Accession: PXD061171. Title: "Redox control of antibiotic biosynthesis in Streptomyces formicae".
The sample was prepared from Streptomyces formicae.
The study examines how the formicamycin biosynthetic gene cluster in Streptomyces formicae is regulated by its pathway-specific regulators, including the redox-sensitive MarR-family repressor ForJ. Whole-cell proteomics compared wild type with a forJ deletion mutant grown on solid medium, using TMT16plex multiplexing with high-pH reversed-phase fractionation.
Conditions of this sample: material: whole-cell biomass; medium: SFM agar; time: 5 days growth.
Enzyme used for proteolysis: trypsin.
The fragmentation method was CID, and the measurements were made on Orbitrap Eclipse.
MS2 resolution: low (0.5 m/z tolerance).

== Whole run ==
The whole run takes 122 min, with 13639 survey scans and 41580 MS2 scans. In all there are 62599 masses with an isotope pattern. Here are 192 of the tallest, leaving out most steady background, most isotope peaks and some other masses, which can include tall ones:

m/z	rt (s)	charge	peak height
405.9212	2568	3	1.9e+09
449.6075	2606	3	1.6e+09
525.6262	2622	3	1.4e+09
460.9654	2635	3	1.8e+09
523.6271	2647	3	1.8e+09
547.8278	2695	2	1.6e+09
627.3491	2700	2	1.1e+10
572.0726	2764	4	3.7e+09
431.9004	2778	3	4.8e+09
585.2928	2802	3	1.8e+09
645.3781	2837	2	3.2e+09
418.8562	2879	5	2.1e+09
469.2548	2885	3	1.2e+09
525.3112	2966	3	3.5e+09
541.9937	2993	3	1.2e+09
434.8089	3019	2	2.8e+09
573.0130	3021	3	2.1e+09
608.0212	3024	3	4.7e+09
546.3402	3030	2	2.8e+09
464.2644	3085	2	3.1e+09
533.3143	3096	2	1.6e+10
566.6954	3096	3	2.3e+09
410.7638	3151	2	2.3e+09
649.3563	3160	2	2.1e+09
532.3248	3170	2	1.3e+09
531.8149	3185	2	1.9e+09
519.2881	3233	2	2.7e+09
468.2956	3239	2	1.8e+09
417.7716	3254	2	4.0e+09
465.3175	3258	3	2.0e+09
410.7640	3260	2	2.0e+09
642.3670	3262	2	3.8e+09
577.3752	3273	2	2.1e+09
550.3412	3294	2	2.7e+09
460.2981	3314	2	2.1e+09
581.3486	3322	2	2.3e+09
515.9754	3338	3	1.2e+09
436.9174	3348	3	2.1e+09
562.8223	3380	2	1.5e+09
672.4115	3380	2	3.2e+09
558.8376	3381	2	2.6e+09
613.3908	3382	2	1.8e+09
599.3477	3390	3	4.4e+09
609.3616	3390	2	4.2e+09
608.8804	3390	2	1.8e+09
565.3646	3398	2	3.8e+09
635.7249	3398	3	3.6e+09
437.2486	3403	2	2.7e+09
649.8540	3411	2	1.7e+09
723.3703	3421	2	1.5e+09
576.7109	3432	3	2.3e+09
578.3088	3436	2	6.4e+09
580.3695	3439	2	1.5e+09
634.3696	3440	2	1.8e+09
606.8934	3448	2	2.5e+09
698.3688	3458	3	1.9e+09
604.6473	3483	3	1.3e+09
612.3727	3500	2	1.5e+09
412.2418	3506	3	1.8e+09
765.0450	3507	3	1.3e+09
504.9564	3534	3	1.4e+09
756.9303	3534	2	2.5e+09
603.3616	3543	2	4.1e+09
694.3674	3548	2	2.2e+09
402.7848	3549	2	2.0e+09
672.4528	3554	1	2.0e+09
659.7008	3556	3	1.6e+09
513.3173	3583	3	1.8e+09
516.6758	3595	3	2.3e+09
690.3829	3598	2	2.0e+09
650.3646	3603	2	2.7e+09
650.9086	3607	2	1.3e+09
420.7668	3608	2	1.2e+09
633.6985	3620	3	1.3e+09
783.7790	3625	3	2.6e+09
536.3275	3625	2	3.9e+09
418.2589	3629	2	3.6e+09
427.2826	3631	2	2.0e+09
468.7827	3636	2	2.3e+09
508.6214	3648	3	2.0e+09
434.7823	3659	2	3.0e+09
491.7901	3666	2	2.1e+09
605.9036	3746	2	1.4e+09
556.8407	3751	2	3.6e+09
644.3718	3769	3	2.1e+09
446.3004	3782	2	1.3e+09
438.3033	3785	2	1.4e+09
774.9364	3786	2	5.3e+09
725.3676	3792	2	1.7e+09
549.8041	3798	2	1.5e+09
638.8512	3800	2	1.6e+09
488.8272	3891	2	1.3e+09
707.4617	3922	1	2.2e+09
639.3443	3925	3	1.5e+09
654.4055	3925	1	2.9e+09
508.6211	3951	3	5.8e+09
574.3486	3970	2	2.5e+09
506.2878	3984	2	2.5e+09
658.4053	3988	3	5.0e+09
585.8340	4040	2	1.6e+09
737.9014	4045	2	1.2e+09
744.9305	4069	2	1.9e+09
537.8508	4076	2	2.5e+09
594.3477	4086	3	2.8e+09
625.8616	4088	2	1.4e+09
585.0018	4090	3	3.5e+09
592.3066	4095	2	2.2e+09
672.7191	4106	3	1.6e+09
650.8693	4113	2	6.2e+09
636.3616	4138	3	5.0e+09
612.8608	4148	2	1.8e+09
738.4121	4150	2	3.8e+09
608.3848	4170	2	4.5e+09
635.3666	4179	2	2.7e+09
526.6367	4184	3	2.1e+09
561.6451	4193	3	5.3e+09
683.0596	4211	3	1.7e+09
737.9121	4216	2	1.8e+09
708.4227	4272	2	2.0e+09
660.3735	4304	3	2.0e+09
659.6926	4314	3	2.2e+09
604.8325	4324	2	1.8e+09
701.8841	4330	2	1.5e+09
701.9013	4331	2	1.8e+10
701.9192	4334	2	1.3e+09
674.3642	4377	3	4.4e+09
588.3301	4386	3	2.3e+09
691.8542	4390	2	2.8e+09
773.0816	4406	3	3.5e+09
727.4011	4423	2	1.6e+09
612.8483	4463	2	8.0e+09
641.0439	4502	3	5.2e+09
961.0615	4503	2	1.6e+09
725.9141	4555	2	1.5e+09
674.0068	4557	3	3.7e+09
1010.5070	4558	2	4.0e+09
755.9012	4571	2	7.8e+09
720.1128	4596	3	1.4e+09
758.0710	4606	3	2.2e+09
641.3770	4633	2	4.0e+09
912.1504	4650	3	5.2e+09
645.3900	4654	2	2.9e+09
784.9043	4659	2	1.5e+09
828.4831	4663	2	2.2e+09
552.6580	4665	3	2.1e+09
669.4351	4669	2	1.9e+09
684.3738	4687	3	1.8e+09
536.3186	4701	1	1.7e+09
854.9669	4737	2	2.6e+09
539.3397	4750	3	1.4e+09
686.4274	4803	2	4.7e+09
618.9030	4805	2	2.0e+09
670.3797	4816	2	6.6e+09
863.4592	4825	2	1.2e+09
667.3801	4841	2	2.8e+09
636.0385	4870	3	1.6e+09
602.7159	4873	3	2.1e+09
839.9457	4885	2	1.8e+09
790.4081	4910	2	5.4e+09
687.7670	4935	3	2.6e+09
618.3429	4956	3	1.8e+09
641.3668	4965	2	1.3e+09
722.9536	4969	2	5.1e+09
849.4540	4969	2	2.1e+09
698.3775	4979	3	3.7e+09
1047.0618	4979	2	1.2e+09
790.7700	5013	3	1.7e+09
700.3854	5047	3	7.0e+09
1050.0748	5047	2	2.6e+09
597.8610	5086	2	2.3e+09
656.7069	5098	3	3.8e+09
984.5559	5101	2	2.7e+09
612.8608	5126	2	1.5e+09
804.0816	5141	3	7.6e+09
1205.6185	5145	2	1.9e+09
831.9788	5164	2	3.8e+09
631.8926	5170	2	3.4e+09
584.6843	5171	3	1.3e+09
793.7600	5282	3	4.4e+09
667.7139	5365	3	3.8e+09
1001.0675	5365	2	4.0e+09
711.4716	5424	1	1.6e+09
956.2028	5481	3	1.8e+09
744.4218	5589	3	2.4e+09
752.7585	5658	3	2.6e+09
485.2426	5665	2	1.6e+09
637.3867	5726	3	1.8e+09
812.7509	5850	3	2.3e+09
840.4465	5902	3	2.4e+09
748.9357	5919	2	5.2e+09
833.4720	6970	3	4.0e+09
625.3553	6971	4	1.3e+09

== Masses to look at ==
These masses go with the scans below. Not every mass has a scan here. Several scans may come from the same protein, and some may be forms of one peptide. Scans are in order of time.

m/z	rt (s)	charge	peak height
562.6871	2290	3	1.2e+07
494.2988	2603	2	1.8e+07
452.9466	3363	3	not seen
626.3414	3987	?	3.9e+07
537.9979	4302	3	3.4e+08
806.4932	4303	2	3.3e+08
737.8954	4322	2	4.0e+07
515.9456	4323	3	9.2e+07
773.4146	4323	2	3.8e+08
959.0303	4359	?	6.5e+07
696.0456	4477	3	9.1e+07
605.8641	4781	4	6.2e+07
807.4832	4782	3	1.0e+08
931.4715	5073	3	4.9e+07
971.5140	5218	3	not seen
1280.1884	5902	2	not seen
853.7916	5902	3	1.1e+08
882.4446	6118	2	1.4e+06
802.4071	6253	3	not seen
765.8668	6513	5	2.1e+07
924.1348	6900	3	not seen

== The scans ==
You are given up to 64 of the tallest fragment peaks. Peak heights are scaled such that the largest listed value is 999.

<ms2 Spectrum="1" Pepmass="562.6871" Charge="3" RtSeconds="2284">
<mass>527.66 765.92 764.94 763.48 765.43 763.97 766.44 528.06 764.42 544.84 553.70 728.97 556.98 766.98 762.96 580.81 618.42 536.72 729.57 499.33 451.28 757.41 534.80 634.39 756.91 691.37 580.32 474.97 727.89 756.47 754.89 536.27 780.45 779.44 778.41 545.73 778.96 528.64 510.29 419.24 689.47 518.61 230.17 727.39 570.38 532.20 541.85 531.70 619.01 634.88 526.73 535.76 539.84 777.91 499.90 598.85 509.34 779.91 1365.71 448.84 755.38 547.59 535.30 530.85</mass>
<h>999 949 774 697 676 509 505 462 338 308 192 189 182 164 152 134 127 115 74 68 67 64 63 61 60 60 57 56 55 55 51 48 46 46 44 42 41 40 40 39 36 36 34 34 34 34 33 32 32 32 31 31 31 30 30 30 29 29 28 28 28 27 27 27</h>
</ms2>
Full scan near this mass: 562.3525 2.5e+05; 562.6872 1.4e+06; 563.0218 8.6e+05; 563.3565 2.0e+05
Assigned peaks: 419.24: b1 | 451.28: y1 | 534.80: y4^2 | 556.98: precursor-H2O^3 | 570.38: y5^2 | 618.42: b3 or b6^2 | 634.39: y6^2 | 689.47: b4
Proposed peptides: {"[+304.2071]-NQAANK[+304.2071]K[+304.2071]": "90%"}

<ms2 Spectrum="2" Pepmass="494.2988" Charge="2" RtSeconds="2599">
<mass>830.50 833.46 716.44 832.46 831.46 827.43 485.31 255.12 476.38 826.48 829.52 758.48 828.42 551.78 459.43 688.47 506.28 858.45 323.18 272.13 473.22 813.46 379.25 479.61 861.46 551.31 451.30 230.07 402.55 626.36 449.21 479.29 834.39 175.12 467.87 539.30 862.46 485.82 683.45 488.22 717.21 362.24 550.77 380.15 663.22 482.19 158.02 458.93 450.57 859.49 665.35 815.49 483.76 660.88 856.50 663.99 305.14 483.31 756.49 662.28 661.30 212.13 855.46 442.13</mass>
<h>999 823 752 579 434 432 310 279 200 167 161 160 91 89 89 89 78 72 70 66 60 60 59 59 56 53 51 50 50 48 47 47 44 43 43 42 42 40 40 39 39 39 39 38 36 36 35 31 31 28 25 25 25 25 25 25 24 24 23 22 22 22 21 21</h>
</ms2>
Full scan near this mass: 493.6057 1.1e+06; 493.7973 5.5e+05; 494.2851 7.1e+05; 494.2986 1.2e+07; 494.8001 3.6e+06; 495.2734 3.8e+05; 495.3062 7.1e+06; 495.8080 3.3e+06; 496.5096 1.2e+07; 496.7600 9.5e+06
Assigned peaks: 175.12: y1 | 255.12: y2-NH3 | 272.13: y2 | 362.24: b1 | 449.21: b2 | 485.31: precursor-H2O^2 | 488.22: b3-H2O | 506.28: b3 | 539.30: y5 | 626.36: y6 | 688.47: a5 | 716.44: b5 | 813.46: b6
Proposed peptides: {"[+304.2071]-GSGPLPR": "90%"}

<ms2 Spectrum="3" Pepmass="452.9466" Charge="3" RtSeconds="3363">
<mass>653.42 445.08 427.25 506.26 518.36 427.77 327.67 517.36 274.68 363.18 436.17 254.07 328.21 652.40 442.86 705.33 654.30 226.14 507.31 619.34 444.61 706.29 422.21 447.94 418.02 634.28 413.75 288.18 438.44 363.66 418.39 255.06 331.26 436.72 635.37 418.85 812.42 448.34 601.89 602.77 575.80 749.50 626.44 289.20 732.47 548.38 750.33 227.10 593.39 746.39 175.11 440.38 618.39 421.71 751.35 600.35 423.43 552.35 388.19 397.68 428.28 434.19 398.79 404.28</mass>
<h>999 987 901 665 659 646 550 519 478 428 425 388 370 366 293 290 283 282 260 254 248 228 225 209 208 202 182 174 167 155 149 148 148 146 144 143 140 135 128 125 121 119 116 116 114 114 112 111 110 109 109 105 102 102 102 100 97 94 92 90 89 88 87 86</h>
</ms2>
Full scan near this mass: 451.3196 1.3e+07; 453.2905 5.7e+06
Assigned peaks: no ion series assigned
Proposed peptides: not identified

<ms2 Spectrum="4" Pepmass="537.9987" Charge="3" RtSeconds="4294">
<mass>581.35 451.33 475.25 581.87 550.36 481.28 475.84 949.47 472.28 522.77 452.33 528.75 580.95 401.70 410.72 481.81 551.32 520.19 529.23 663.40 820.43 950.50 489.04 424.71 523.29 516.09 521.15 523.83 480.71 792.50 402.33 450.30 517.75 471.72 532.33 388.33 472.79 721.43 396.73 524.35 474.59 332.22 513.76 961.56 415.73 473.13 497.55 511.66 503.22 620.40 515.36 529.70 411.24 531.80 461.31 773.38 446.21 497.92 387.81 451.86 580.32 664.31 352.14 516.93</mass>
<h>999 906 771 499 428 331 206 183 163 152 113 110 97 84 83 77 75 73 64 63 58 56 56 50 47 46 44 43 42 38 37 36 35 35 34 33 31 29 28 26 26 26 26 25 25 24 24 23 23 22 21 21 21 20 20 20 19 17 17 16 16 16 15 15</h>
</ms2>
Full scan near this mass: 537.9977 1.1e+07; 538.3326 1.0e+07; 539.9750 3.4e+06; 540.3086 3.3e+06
Assigned peaks: 396.73: y4^2 | 401.70: b5-H2O^2 | 410.72: b5^2 | 451.33: y1 | 475.25: b6^2 | 503.22: b2-H2O | 522.77: b7-H2O^2 | 550.36: y2 | 551.32: y2 13C | 581.35: b8^2 | 620.40: b3 | 663.40: y3 | 664.31: y3 13C | 721.43: b4 | 792.50: y4 | 820.43: b5 | 949.47: b6 | 950.50: b6 13C
Proposed peptides: {"[+304.2071]-SEVTVELVK[+304.2071]": "99%"}

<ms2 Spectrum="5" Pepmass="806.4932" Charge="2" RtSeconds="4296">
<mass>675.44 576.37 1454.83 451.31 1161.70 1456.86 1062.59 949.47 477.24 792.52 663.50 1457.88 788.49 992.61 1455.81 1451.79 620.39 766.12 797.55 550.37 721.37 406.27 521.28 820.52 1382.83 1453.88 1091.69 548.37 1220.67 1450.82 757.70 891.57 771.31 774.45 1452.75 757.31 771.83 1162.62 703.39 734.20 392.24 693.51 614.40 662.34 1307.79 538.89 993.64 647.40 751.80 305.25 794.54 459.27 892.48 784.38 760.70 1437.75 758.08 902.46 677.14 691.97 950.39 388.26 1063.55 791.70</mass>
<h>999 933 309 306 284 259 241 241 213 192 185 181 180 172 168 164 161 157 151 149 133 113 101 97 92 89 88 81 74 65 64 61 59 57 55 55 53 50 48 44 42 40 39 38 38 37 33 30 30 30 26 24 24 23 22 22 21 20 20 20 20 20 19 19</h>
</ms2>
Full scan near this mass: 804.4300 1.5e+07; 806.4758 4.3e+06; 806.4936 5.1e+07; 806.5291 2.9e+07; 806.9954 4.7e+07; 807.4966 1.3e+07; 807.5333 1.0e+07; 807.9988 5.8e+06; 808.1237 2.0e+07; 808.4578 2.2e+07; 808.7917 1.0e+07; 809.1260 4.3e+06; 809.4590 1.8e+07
Same neutral mass as scan 4, at another charge and at about the same time. Recurring here: that scan's b3, b4, b5, b6, y1, y2, y3 and y4.
Assigned peaks: 392.24: b1 | 451.31: y1 | 521.28: b2 | 550.37: y2 | 620.39: b3 | 663.50: y3 | 703.39: b4-H2O | 721.37: b4 | 774.45: y4-H2O | 792.52: y4 | 797.55: precursor-H2O^2 | 820.52: b5 | 891.57: y5 | 892.48: y5 13C | 949.47: b6 | 950.39: b6 13C | 992.61: y6 | 993.64: y6 13C | 1062.59: b7 | 1063.55: b7 13C | 1091.69: y7 | 1161.70: b8 | 1162.62: b8 13C | 1220.67: y8
Proposed peptides: {"[+304.2071]-SEVTVELVK[+304.2071]": "99%"}

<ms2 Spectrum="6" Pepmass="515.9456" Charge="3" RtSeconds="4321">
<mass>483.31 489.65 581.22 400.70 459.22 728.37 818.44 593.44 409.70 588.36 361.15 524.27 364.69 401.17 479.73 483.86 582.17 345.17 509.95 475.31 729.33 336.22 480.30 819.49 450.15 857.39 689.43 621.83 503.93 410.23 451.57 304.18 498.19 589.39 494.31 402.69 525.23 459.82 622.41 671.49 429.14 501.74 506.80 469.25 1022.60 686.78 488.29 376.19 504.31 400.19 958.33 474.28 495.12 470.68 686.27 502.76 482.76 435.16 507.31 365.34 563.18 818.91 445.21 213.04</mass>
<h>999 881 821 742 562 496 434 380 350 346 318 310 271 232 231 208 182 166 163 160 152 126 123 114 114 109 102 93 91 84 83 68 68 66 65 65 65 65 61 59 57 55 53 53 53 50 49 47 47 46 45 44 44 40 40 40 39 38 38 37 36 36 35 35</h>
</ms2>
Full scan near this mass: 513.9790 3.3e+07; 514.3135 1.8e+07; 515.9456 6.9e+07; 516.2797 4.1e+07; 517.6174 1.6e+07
Assigned peaks: 304.18: y2 | 345.17: b4^2 | 361.15: y3 | 364.69: y6^2 | 376.19: b1 | 400.70: b5-H2O^2 | 409.70: b5^2 | 429.14: y7^2 | 470.68: y8-H2O^2 | 474.28: b6-H2O^2 | 475.31: b2 | 479.73: y8^2 | 483.31: b6^2 | 509.95: precursor-H2O^3 | 524.27: y4 | 525.23: y4 13C | 563.18: y5-H2O | 581.22: y5 | 582.17: y5 13C | 588.36: b3 | 589.39: b3 13C | 593.44: b8^2 | 621.83: b9^2 | 671.49: b4-H2O | 689.43: b4 | 728.37: y6 | 729.33: y6 13C | 818.44: b5 | 857.39: y7 | 958.33: y8 | 1022.60: b7
Proposed peptides: {"[+304.2071]-AVITEFGYGER": "99%"}

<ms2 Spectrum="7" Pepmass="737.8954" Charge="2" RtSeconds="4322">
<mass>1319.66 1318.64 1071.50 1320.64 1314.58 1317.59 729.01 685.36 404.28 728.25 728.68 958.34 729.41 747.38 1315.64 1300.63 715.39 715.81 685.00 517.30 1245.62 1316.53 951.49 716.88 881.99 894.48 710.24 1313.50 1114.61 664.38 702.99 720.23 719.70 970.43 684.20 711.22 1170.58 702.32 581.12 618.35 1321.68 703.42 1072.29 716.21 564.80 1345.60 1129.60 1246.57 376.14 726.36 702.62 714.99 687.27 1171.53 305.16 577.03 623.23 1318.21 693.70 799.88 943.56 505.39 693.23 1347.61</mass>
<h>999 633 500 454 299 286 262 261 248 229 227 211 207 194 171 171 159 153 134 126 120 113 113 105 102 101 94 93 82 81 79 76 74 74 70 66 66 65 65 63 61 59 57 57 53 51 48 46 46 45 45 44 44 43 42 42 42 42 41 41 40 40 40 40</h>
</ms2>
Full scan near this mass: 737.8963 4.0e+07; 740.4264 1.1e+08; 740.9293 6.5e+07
Compared with scan 6, this peptide measures about 71.04 Da lighter. Recurring here: scan 6's y5, y6 and y8. Shifted by that mass: scan 6's b2 to 404.28 (b1 here), b3 to 517.30 (b2 here), b4 to 618.35 (b3 here), b5 to 747.38 (b4 here), b7 to 951.49 (b6 here).
Assigned peaks: 376.14: a1 | 404.28: b1 | 517.30: b2 | 581.12: y5 | 618.35: b3 | 710.24: y6-H2O | 728.25: y6 | 729.01: precursor-H2O^2 | 747.38: b4 | 894.48: b5 | 951.49: b6 | 958.34: y8 | 1071.50: y9 | 1114.61: b7 | 1300.63: b9
Proposed peptides: {"[+304.2071]-VITEFGYGER": "99%"}

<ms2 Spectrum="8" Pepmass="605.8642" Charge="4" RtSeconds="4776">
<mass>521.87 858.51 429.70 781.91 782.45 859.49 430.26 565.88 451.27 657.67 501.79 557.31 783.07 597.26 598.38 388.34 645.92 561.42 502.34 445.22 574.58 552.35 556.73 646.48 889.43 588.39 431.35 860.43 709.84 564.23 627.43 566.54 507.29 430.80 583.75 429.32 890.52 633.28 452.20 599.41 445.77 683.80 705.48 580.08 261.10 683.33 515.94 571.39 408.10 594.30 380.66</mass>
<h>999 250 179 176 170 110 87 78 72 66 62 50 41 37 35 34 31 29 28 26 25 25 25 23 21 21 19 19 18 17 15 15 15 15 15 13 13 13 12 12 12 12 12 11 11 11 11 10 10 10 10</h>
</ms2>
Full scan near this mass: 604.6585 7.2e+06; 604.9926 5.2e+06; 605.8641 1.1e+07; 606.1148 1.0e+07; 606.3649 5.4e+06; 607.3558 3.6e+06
Assigned peaks: 429.70: y4^2 | 445.22: b6^2 | 451.27: y1 | 452.20: y1 13C | 501.79: b7^2 | 521.87: b9^3 | 565.88: b8^2 | 645.92: y5^2 | 781.91: b9^2 | 858.51: y4 | 859.49: y4 13C | 889.43: b6 | 890.52: b6 13C
Proposed peptides: {"[+304.2071]-GVLGEELQK[+304.2071]PYFK[+304.2071]": "99%"}

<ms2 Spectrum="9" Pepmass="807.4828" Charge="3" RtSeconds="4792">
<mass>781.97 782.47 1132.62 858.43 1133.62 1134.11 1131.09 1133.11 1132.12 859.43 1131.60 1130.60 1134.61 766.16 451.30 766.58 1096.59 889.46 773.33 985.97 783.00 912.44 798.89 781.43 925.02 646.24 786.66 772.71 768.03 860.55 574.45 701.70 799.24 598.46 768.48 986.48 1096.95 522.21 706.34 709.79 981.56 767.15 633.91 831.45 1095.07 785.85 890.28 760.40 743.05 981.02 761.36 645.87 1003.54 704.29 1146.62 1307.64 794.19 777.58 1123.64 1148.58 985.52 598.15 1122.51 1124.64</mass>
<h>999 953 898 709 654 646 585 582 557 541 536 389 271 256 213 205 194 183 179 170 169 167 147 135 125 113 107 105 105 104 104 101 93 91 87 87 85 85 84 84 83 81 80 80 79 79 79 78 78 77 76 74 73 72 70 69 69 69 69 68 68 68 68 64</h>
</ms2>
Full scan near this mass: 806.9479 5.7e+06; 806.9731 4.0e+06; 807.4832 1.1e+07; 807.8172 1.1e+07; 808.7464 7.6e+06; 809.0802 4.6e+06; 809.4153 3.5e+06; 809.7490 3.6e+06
Same neutral mass as scan 8, at another charge and at about the same time. Shared peaks include that scan's b6, b9^2, y1, y4 and y5^2.
Assigned peaks: 451.30: y1 | 574.45: b3 | 598.46: y2 | 645.87: y5^2 | 709.79: y6^2 | 760.40: b5 | 766.58: y7^2 | 781.97: b9^2 | 831.45: y8^2 | 858.43: y4 | 889.46: b6 | 890.28: b6 13C | 912.44: b11^2 | 981.02: y11^2 | 985.97: b12^2 | 1130.60: b8
Proposed peptides: {"[+304.2071]-GVLGEELQK[+304.2071]PYFK[+304.2071]": "99%"}

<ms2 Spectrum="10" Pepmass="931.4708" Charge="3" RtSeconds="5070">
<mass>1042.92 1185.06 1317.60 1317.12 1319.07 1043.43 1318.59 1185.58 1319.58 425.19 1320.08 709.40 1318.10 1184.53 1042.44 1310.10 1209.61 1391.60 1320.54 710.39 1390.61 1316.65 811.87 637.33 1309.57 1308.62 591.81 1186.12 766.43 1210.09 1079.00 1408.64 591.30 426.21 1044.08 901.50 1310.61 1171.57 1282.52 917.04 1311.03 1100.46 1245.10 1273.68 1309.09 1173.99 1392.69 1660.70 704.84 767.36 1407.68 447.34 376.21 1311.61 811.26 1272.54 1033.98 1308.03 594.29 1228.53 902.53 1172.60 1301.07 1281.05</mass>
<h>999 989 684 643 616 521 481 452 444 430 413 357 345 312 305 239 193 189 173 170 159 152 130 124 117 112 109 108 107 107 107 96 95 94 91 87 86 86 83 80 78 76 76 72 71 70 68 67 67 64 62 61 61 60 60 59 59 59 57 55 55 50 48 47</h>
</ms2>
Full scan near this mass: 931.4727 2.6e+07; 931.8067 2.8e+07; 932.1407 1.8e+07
Assigned peaks: 376.21: b1 | 425.19: y3 | 426.21: y3 13C | 447.34: b2 | 591.30: y10^2 | 594.29: b3 | 637.33: y5 | 704.84: y12^2 | 709.40: b4 | 710.39: b4 13C | 766.43: b5 | 767.36: b5 13C | 811.87: y14^2 | 901.50: a6 | 1042.92: y18^2 | 1079.00: b17^2 | 1171.57: b8 | 1172.60: b8 13C | 1185.06: b19^2 | 1272.54: b9 | 1310.10: b21^2 | 1407.68: y12
Proposed peptides: {"[+304.2071]-AAFDGYLETLPESSLTRPDSYR": "99%"}

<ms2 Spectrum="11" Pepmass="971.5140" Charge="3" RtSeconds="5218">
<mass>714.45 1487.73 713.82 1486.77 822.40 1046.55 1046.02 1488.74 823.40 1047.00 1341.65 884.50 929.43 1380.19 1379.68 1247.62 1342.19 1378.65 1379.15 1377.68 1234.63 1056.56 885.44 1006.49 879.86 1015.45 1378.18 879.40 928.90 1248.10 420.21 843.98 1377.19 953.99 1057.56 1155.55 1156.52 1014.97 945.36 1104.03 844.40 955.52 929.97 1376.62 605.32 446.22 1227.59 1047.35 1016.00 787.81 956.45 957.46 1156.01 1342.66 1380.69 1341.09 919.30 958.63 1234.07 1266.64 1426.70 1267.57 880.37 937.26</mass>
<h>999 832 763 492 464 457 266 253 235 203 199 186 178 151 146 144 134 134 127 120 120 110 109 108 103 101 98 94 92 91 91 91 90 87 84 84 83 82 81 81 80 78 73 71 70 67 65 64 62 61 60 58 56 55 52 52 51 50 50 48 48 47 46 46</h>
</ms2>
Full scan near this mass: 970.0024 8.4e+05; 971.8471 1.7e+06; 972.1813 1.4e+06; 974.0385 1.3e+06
Assigned peaks: 420.21: b1 | 446.22: y4 | 713.82: b7^2 | 822.40: b4 | 823.40: b4 13C | 843.98: b9^2 | 879.40: b5 | 879.86: b10^2 | 884.50: y8 | 885.44: y8 13C | 929.43: b11^2 | 955.52: y9 | 956.45: y9 13C | 1006.49: b13-NH3^2 or b13-H2O^2 | 1015.45: b13^2 | 1046.55: y17^2 | 1056.56: y10 | 1057.56: y10 13C | 1104.03: y18^2 | 1155.55: y11 | 1234.63: b17^2 | 1247.62: y20^2 | 1341.65: b19^2 | 1426.70: b7 | 1486.77: y14
Proposed peptides: {"[+304.2071]-DWTDGK[+304.2071]DPYAVTAPLLDVDGR": "99%"}

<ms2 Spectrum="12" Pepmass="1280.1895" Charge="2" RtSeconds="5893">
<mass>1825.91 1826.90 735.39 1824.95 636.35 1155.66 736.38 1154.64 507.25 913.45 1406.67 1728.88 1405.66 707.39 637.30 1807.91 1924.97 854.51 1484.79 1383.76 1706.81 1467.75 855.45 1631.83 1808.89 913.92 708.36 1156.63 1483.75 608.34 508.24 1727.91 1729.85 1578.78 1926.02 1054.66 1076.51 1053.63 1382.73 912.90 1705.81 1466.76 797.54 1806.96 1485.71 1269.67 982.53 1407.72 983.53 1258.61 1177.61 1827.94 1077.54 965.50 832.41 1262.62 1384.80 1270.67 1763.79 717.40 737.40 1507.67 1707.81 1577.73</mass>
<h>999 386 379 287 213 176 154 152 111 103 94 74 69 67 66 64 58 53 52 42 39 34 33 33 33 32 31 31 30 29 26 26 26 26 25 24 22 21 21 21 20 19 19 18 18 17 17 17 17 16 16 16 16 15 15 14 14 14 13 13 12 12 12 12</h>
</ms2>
Assigned peaks: 507.25: b2 | 508.24: b2 13C | 608.34: a3 | 636.35: b3 | 637.30: b3 13C | 707.39: a4 | 717.40: b4-H2O | 735.39: b4 | 736.38: b4 13C | 797.54: y7 | 832.41: b5 | 854.51: y8 | 855.45: y8 13C | 913.45: y17^2 | 982.53: y9 | 1053.63: y10 | 1076.51: b7 | 1077.54: b7 13C | 1154.64: y11 | 1177.61: b8 | 1382.73: y13 | 1405.66: b10 | 1483.75: y14 | 1705.81: b13 | 1727.91: y16 | 1806.96: y17-H2O | 1807.91: y17-NH3 | 1808.89: y17-NH3 13C | 1824.95: y17
Proposed peptides: {"[+304.2071]-SDEVPPFTLDTAQGPLLDALR": "99%"}

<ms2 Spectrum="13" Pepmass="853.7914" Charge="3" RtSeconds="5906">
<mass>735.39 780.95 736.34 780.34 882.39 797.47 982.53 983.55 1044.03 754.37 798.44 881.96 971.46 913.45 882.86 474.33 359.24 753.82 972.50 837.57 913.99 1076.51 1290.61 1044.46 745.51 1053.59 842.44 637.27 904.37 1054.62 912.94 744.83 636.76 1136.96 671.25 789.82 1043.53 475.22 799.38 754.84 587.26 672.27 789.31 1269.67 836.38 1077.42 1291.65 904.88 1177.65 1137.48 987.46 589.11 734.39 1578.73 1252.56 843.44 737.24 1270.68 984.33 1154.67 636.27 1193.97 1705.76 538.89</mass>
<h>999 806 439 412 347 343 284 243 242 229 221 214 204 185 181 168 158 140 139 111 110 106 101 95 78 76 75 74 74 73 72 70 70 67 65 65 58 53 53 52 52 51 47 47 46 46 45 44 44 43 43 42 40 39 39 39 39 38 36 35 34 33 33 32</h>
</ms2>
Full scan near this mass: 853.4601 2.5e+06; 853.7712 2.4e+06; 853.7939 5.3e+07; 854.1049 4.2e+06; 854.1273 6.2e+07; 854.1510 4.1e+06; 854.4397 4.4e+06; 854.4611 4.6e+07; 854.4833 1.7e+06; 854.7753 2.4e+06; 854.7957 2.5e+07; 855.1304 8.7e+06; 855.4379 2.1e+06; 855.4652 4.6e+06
The same neutral mass as scan 12, at another charge and at about the same time. Shared peaks include scan 12's b7, b8, b13, y7, y9, y10, y11 and y17^2.
Assigned peaks: 359.24: y3 | 474.33: y4 | 475.22: y4 13C | 587.26: y5 | 636.27: b3 | 735.39: b4 | 736.34: b4 13C | 744.83: b11-H2O^2 | 754.37: b11^2 | 780.34: b12-H2O^2 | 789.31: b12^2 | 797.47: y7 | 798.44: y7 13C | 836.38: y8-H2O | 882.39: b14^2 | 913.45: y17^2 | 982.53: y9 | 1044.03: b17^2 | 1053.59: y10 | 1076.51: b7 | 1077.42: b7 13C | 1154.67: y11 | 1177.65: b8 | 1269.67: y12 | 1270.68: y12 13C | 1290.61: b9 | 1291.65: b9 13C | 1705.76: b13
Proposed peptides: {"[+304.2071]-SDEVPPFTLDTAQGPLLDALR": "99%"}

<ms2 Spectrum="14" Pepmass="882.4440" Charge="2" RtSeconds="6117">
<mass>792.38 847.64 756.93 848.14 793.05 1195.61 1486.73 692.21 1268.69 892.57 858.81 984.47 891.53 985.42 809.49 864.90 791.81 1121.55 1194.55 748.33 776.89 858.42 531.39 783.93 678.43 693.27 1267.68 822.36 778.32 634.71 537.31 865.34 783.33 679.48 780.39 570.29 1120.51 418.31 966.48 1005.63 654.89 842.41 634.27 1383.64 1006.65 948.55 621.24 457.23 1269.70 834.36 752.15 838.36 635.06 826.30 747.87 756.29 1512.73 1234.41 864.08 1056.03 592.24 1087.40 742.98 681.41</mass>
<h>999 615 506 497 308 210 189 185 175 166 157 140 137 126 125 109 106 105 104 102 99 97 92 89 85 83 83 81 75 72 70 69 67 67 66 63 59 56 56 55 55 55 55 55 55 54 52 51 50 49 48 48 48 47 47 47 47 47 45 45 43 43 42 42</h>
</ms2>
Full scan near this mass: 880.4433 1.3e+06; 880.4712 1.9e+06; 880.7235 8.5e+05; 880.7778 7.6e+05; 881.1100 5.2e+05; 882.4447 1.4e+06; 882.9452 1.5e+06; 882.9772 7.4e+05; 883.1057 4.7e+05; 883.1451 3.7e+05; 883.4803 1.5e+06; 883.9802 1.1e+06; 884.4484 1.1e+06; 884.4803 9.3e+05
Assigned peaks: 418.31: b1 | 531.39: b2 | 678.43: b3 | 792.38: b4 | 891.53: b5 | 1005.63: b6 | 1120.51: b7 | 1267.68: b8
Proposed peptides: {"[+304.2071]-LIFNVNDFDEAY": "99%"}

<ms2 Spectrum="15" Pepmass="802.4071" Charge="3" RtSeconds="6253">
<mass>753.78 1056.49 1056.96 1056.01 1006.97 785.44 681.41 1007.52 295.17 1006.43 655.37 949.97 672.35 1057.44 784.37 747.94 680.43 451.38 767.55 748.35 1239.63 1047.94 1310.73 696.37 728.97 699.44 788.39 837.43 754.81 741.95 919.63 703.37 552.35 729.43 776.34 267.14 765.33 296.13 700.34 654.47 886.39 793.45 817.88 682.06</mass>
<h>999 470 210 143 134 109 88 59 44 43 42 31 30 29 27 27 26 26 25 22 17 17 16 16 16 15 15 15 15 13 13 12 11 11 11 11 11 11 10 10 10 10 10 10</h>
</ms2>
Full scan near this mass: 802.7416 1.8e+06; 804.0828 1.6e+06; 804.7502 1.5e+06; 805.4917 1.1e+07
Assigned peaks: no ion series assigned
Proposed peptides: unidentified

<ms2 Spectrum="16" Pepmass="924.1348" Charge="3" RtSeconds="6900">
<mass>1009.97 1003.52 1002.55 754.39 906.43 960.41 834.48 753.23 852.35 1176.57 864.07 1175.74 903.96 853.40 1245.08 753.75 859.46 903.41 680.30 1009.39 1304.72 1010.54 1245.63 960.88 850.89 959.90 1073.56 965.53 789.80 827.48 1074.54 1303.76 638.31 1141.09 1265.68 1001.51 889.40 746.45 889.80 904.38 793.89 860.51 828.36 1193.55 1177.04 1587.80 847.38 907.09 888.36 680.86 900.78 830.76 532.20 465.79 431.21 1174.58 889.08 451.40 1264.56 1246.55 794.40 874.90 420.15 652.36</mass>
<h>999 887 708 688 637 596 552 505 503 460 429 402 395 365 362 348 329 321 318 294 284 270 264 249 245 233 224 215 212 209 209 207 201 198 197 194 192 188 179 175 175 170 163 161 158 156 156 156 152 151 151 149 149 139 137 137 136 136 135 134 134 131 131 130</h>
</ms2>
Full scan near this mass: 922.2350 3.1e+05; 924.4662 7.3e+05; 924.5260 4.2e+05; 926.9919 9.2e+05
Assigned peaks: 420.15: y3 | 638.31: y5 | 680.30: b12^2 | 746.45: b5 | 753.23: y6 | 753.75: b13^2 | 847.38: b15^2 | 852.35: y7 | 859.46: b6 | 860.51: b6 13C | 903.96: b16^2 | 960.41: b17^2 | 965.53: y8 | 1001.51: b8 | 1009.97: b18^2 | 1176.57: b21^2 | 1193.55: y10 | 1245.08: b22^2 | 1245.63: b10 | 1264.56: y11
Proposed peptides: {"[+304.2071]-AIDAAIAADEGGFADLLVDFAHTY": "99%"}

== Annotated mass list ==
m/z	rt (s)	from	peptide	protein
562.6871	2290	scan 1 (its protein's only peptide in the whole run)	[+304.2071]-NQAANK[+304.2071]K[+304.2071]	rpsT (rests on one peptide)
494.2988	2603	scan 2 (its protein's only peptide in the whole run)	[+304.2071]-GSGPLPR	Transcriptional regulator, GntR family domain / Aspartate aminotransferase (A0A291Q0K4) (rests on one peptide)
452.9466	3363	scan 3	unassigned	-
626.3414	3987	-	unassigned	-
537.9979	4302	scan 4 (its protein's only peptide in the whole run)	[+304.2071]-SEVTVELVK[+304.2071]	thyX (rests on one peptide)
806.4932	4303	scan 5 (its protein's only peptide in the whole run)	[+304.2071]-SEVTVELVK[+304.2071]	thyX (rests on one peptide)
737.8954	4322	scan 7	[+304.2071]-VITEFGYGER	Putative dipeptidase (A0A291QHY0)
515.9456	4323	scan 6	[+304.2071]-AVITEFGYGER	Putative dipeptidase (A0A291QHY0)
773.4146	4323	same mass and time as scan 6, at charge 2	[+304.2071]-AVITEFGYGER	Putative dipeptidase (A0A291QHY0)
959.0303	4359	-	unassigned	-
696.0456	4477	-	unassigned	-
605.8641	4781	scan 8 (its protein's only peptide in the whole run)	[+304.2071]-GVLGEELQK[+304.2071]PYFK[+304.2071]	ung (rests on one peptide)
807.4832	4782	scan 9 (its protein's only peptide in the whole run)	[+304.2071]-GVLGEELQK[+304.2071]PYFK[+304.2071]	ung (rests on one peptide)
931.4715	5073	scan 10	[+304.2071]-AAFDGYLETLPESSLTRPDSYR	DUF2252 domain-containing protein (A0A291Q5P5)
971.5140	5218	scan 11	[+304.2071]-DWTDGK[+304.2071]DPYAVTAPLLDVDGR	Putative dipeptidase (A0A291QHY0)
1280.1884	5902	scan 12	[+304.2071]-SDEVPPFTLDTAQGPLLDALR	DUF2252 domain-containing protein (A0A291Q5P5)
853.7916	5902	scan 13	[+304.2071]-SDEVPPFTLDTAQGPLLDALR	DUF2252 domain-containing protein (A0A291Q5P5)
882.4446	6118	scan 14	[+304.2071]-LIFNVNDFDEAY	DUF2252 domain-containing protein (A0A291Q5P5)
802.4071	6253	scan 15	unassigned	-
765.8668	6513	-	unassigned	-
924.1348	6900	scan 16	[+304.2071]-AIDAAIAADEGGFADLLVDFAHTY	DUF2252 domain-containing protein (A0A291Q5P5)

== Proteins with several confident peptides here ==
- Scans 6, 7 and 11: 3 peptides of Putative dipeptidase (KY5_6303, A0A291QHY0). These scans cover residues 99-119 and 298-308 of its 382 residues.
- Scans 10, 12, 13, 14 and 16: 4 peptides of DUF2252 domain-containing protein (KY5_2043, A0A291Q5P5). These scans cover residues 98-109, 162-182, 225-246 and 396-419 of its 442 residues.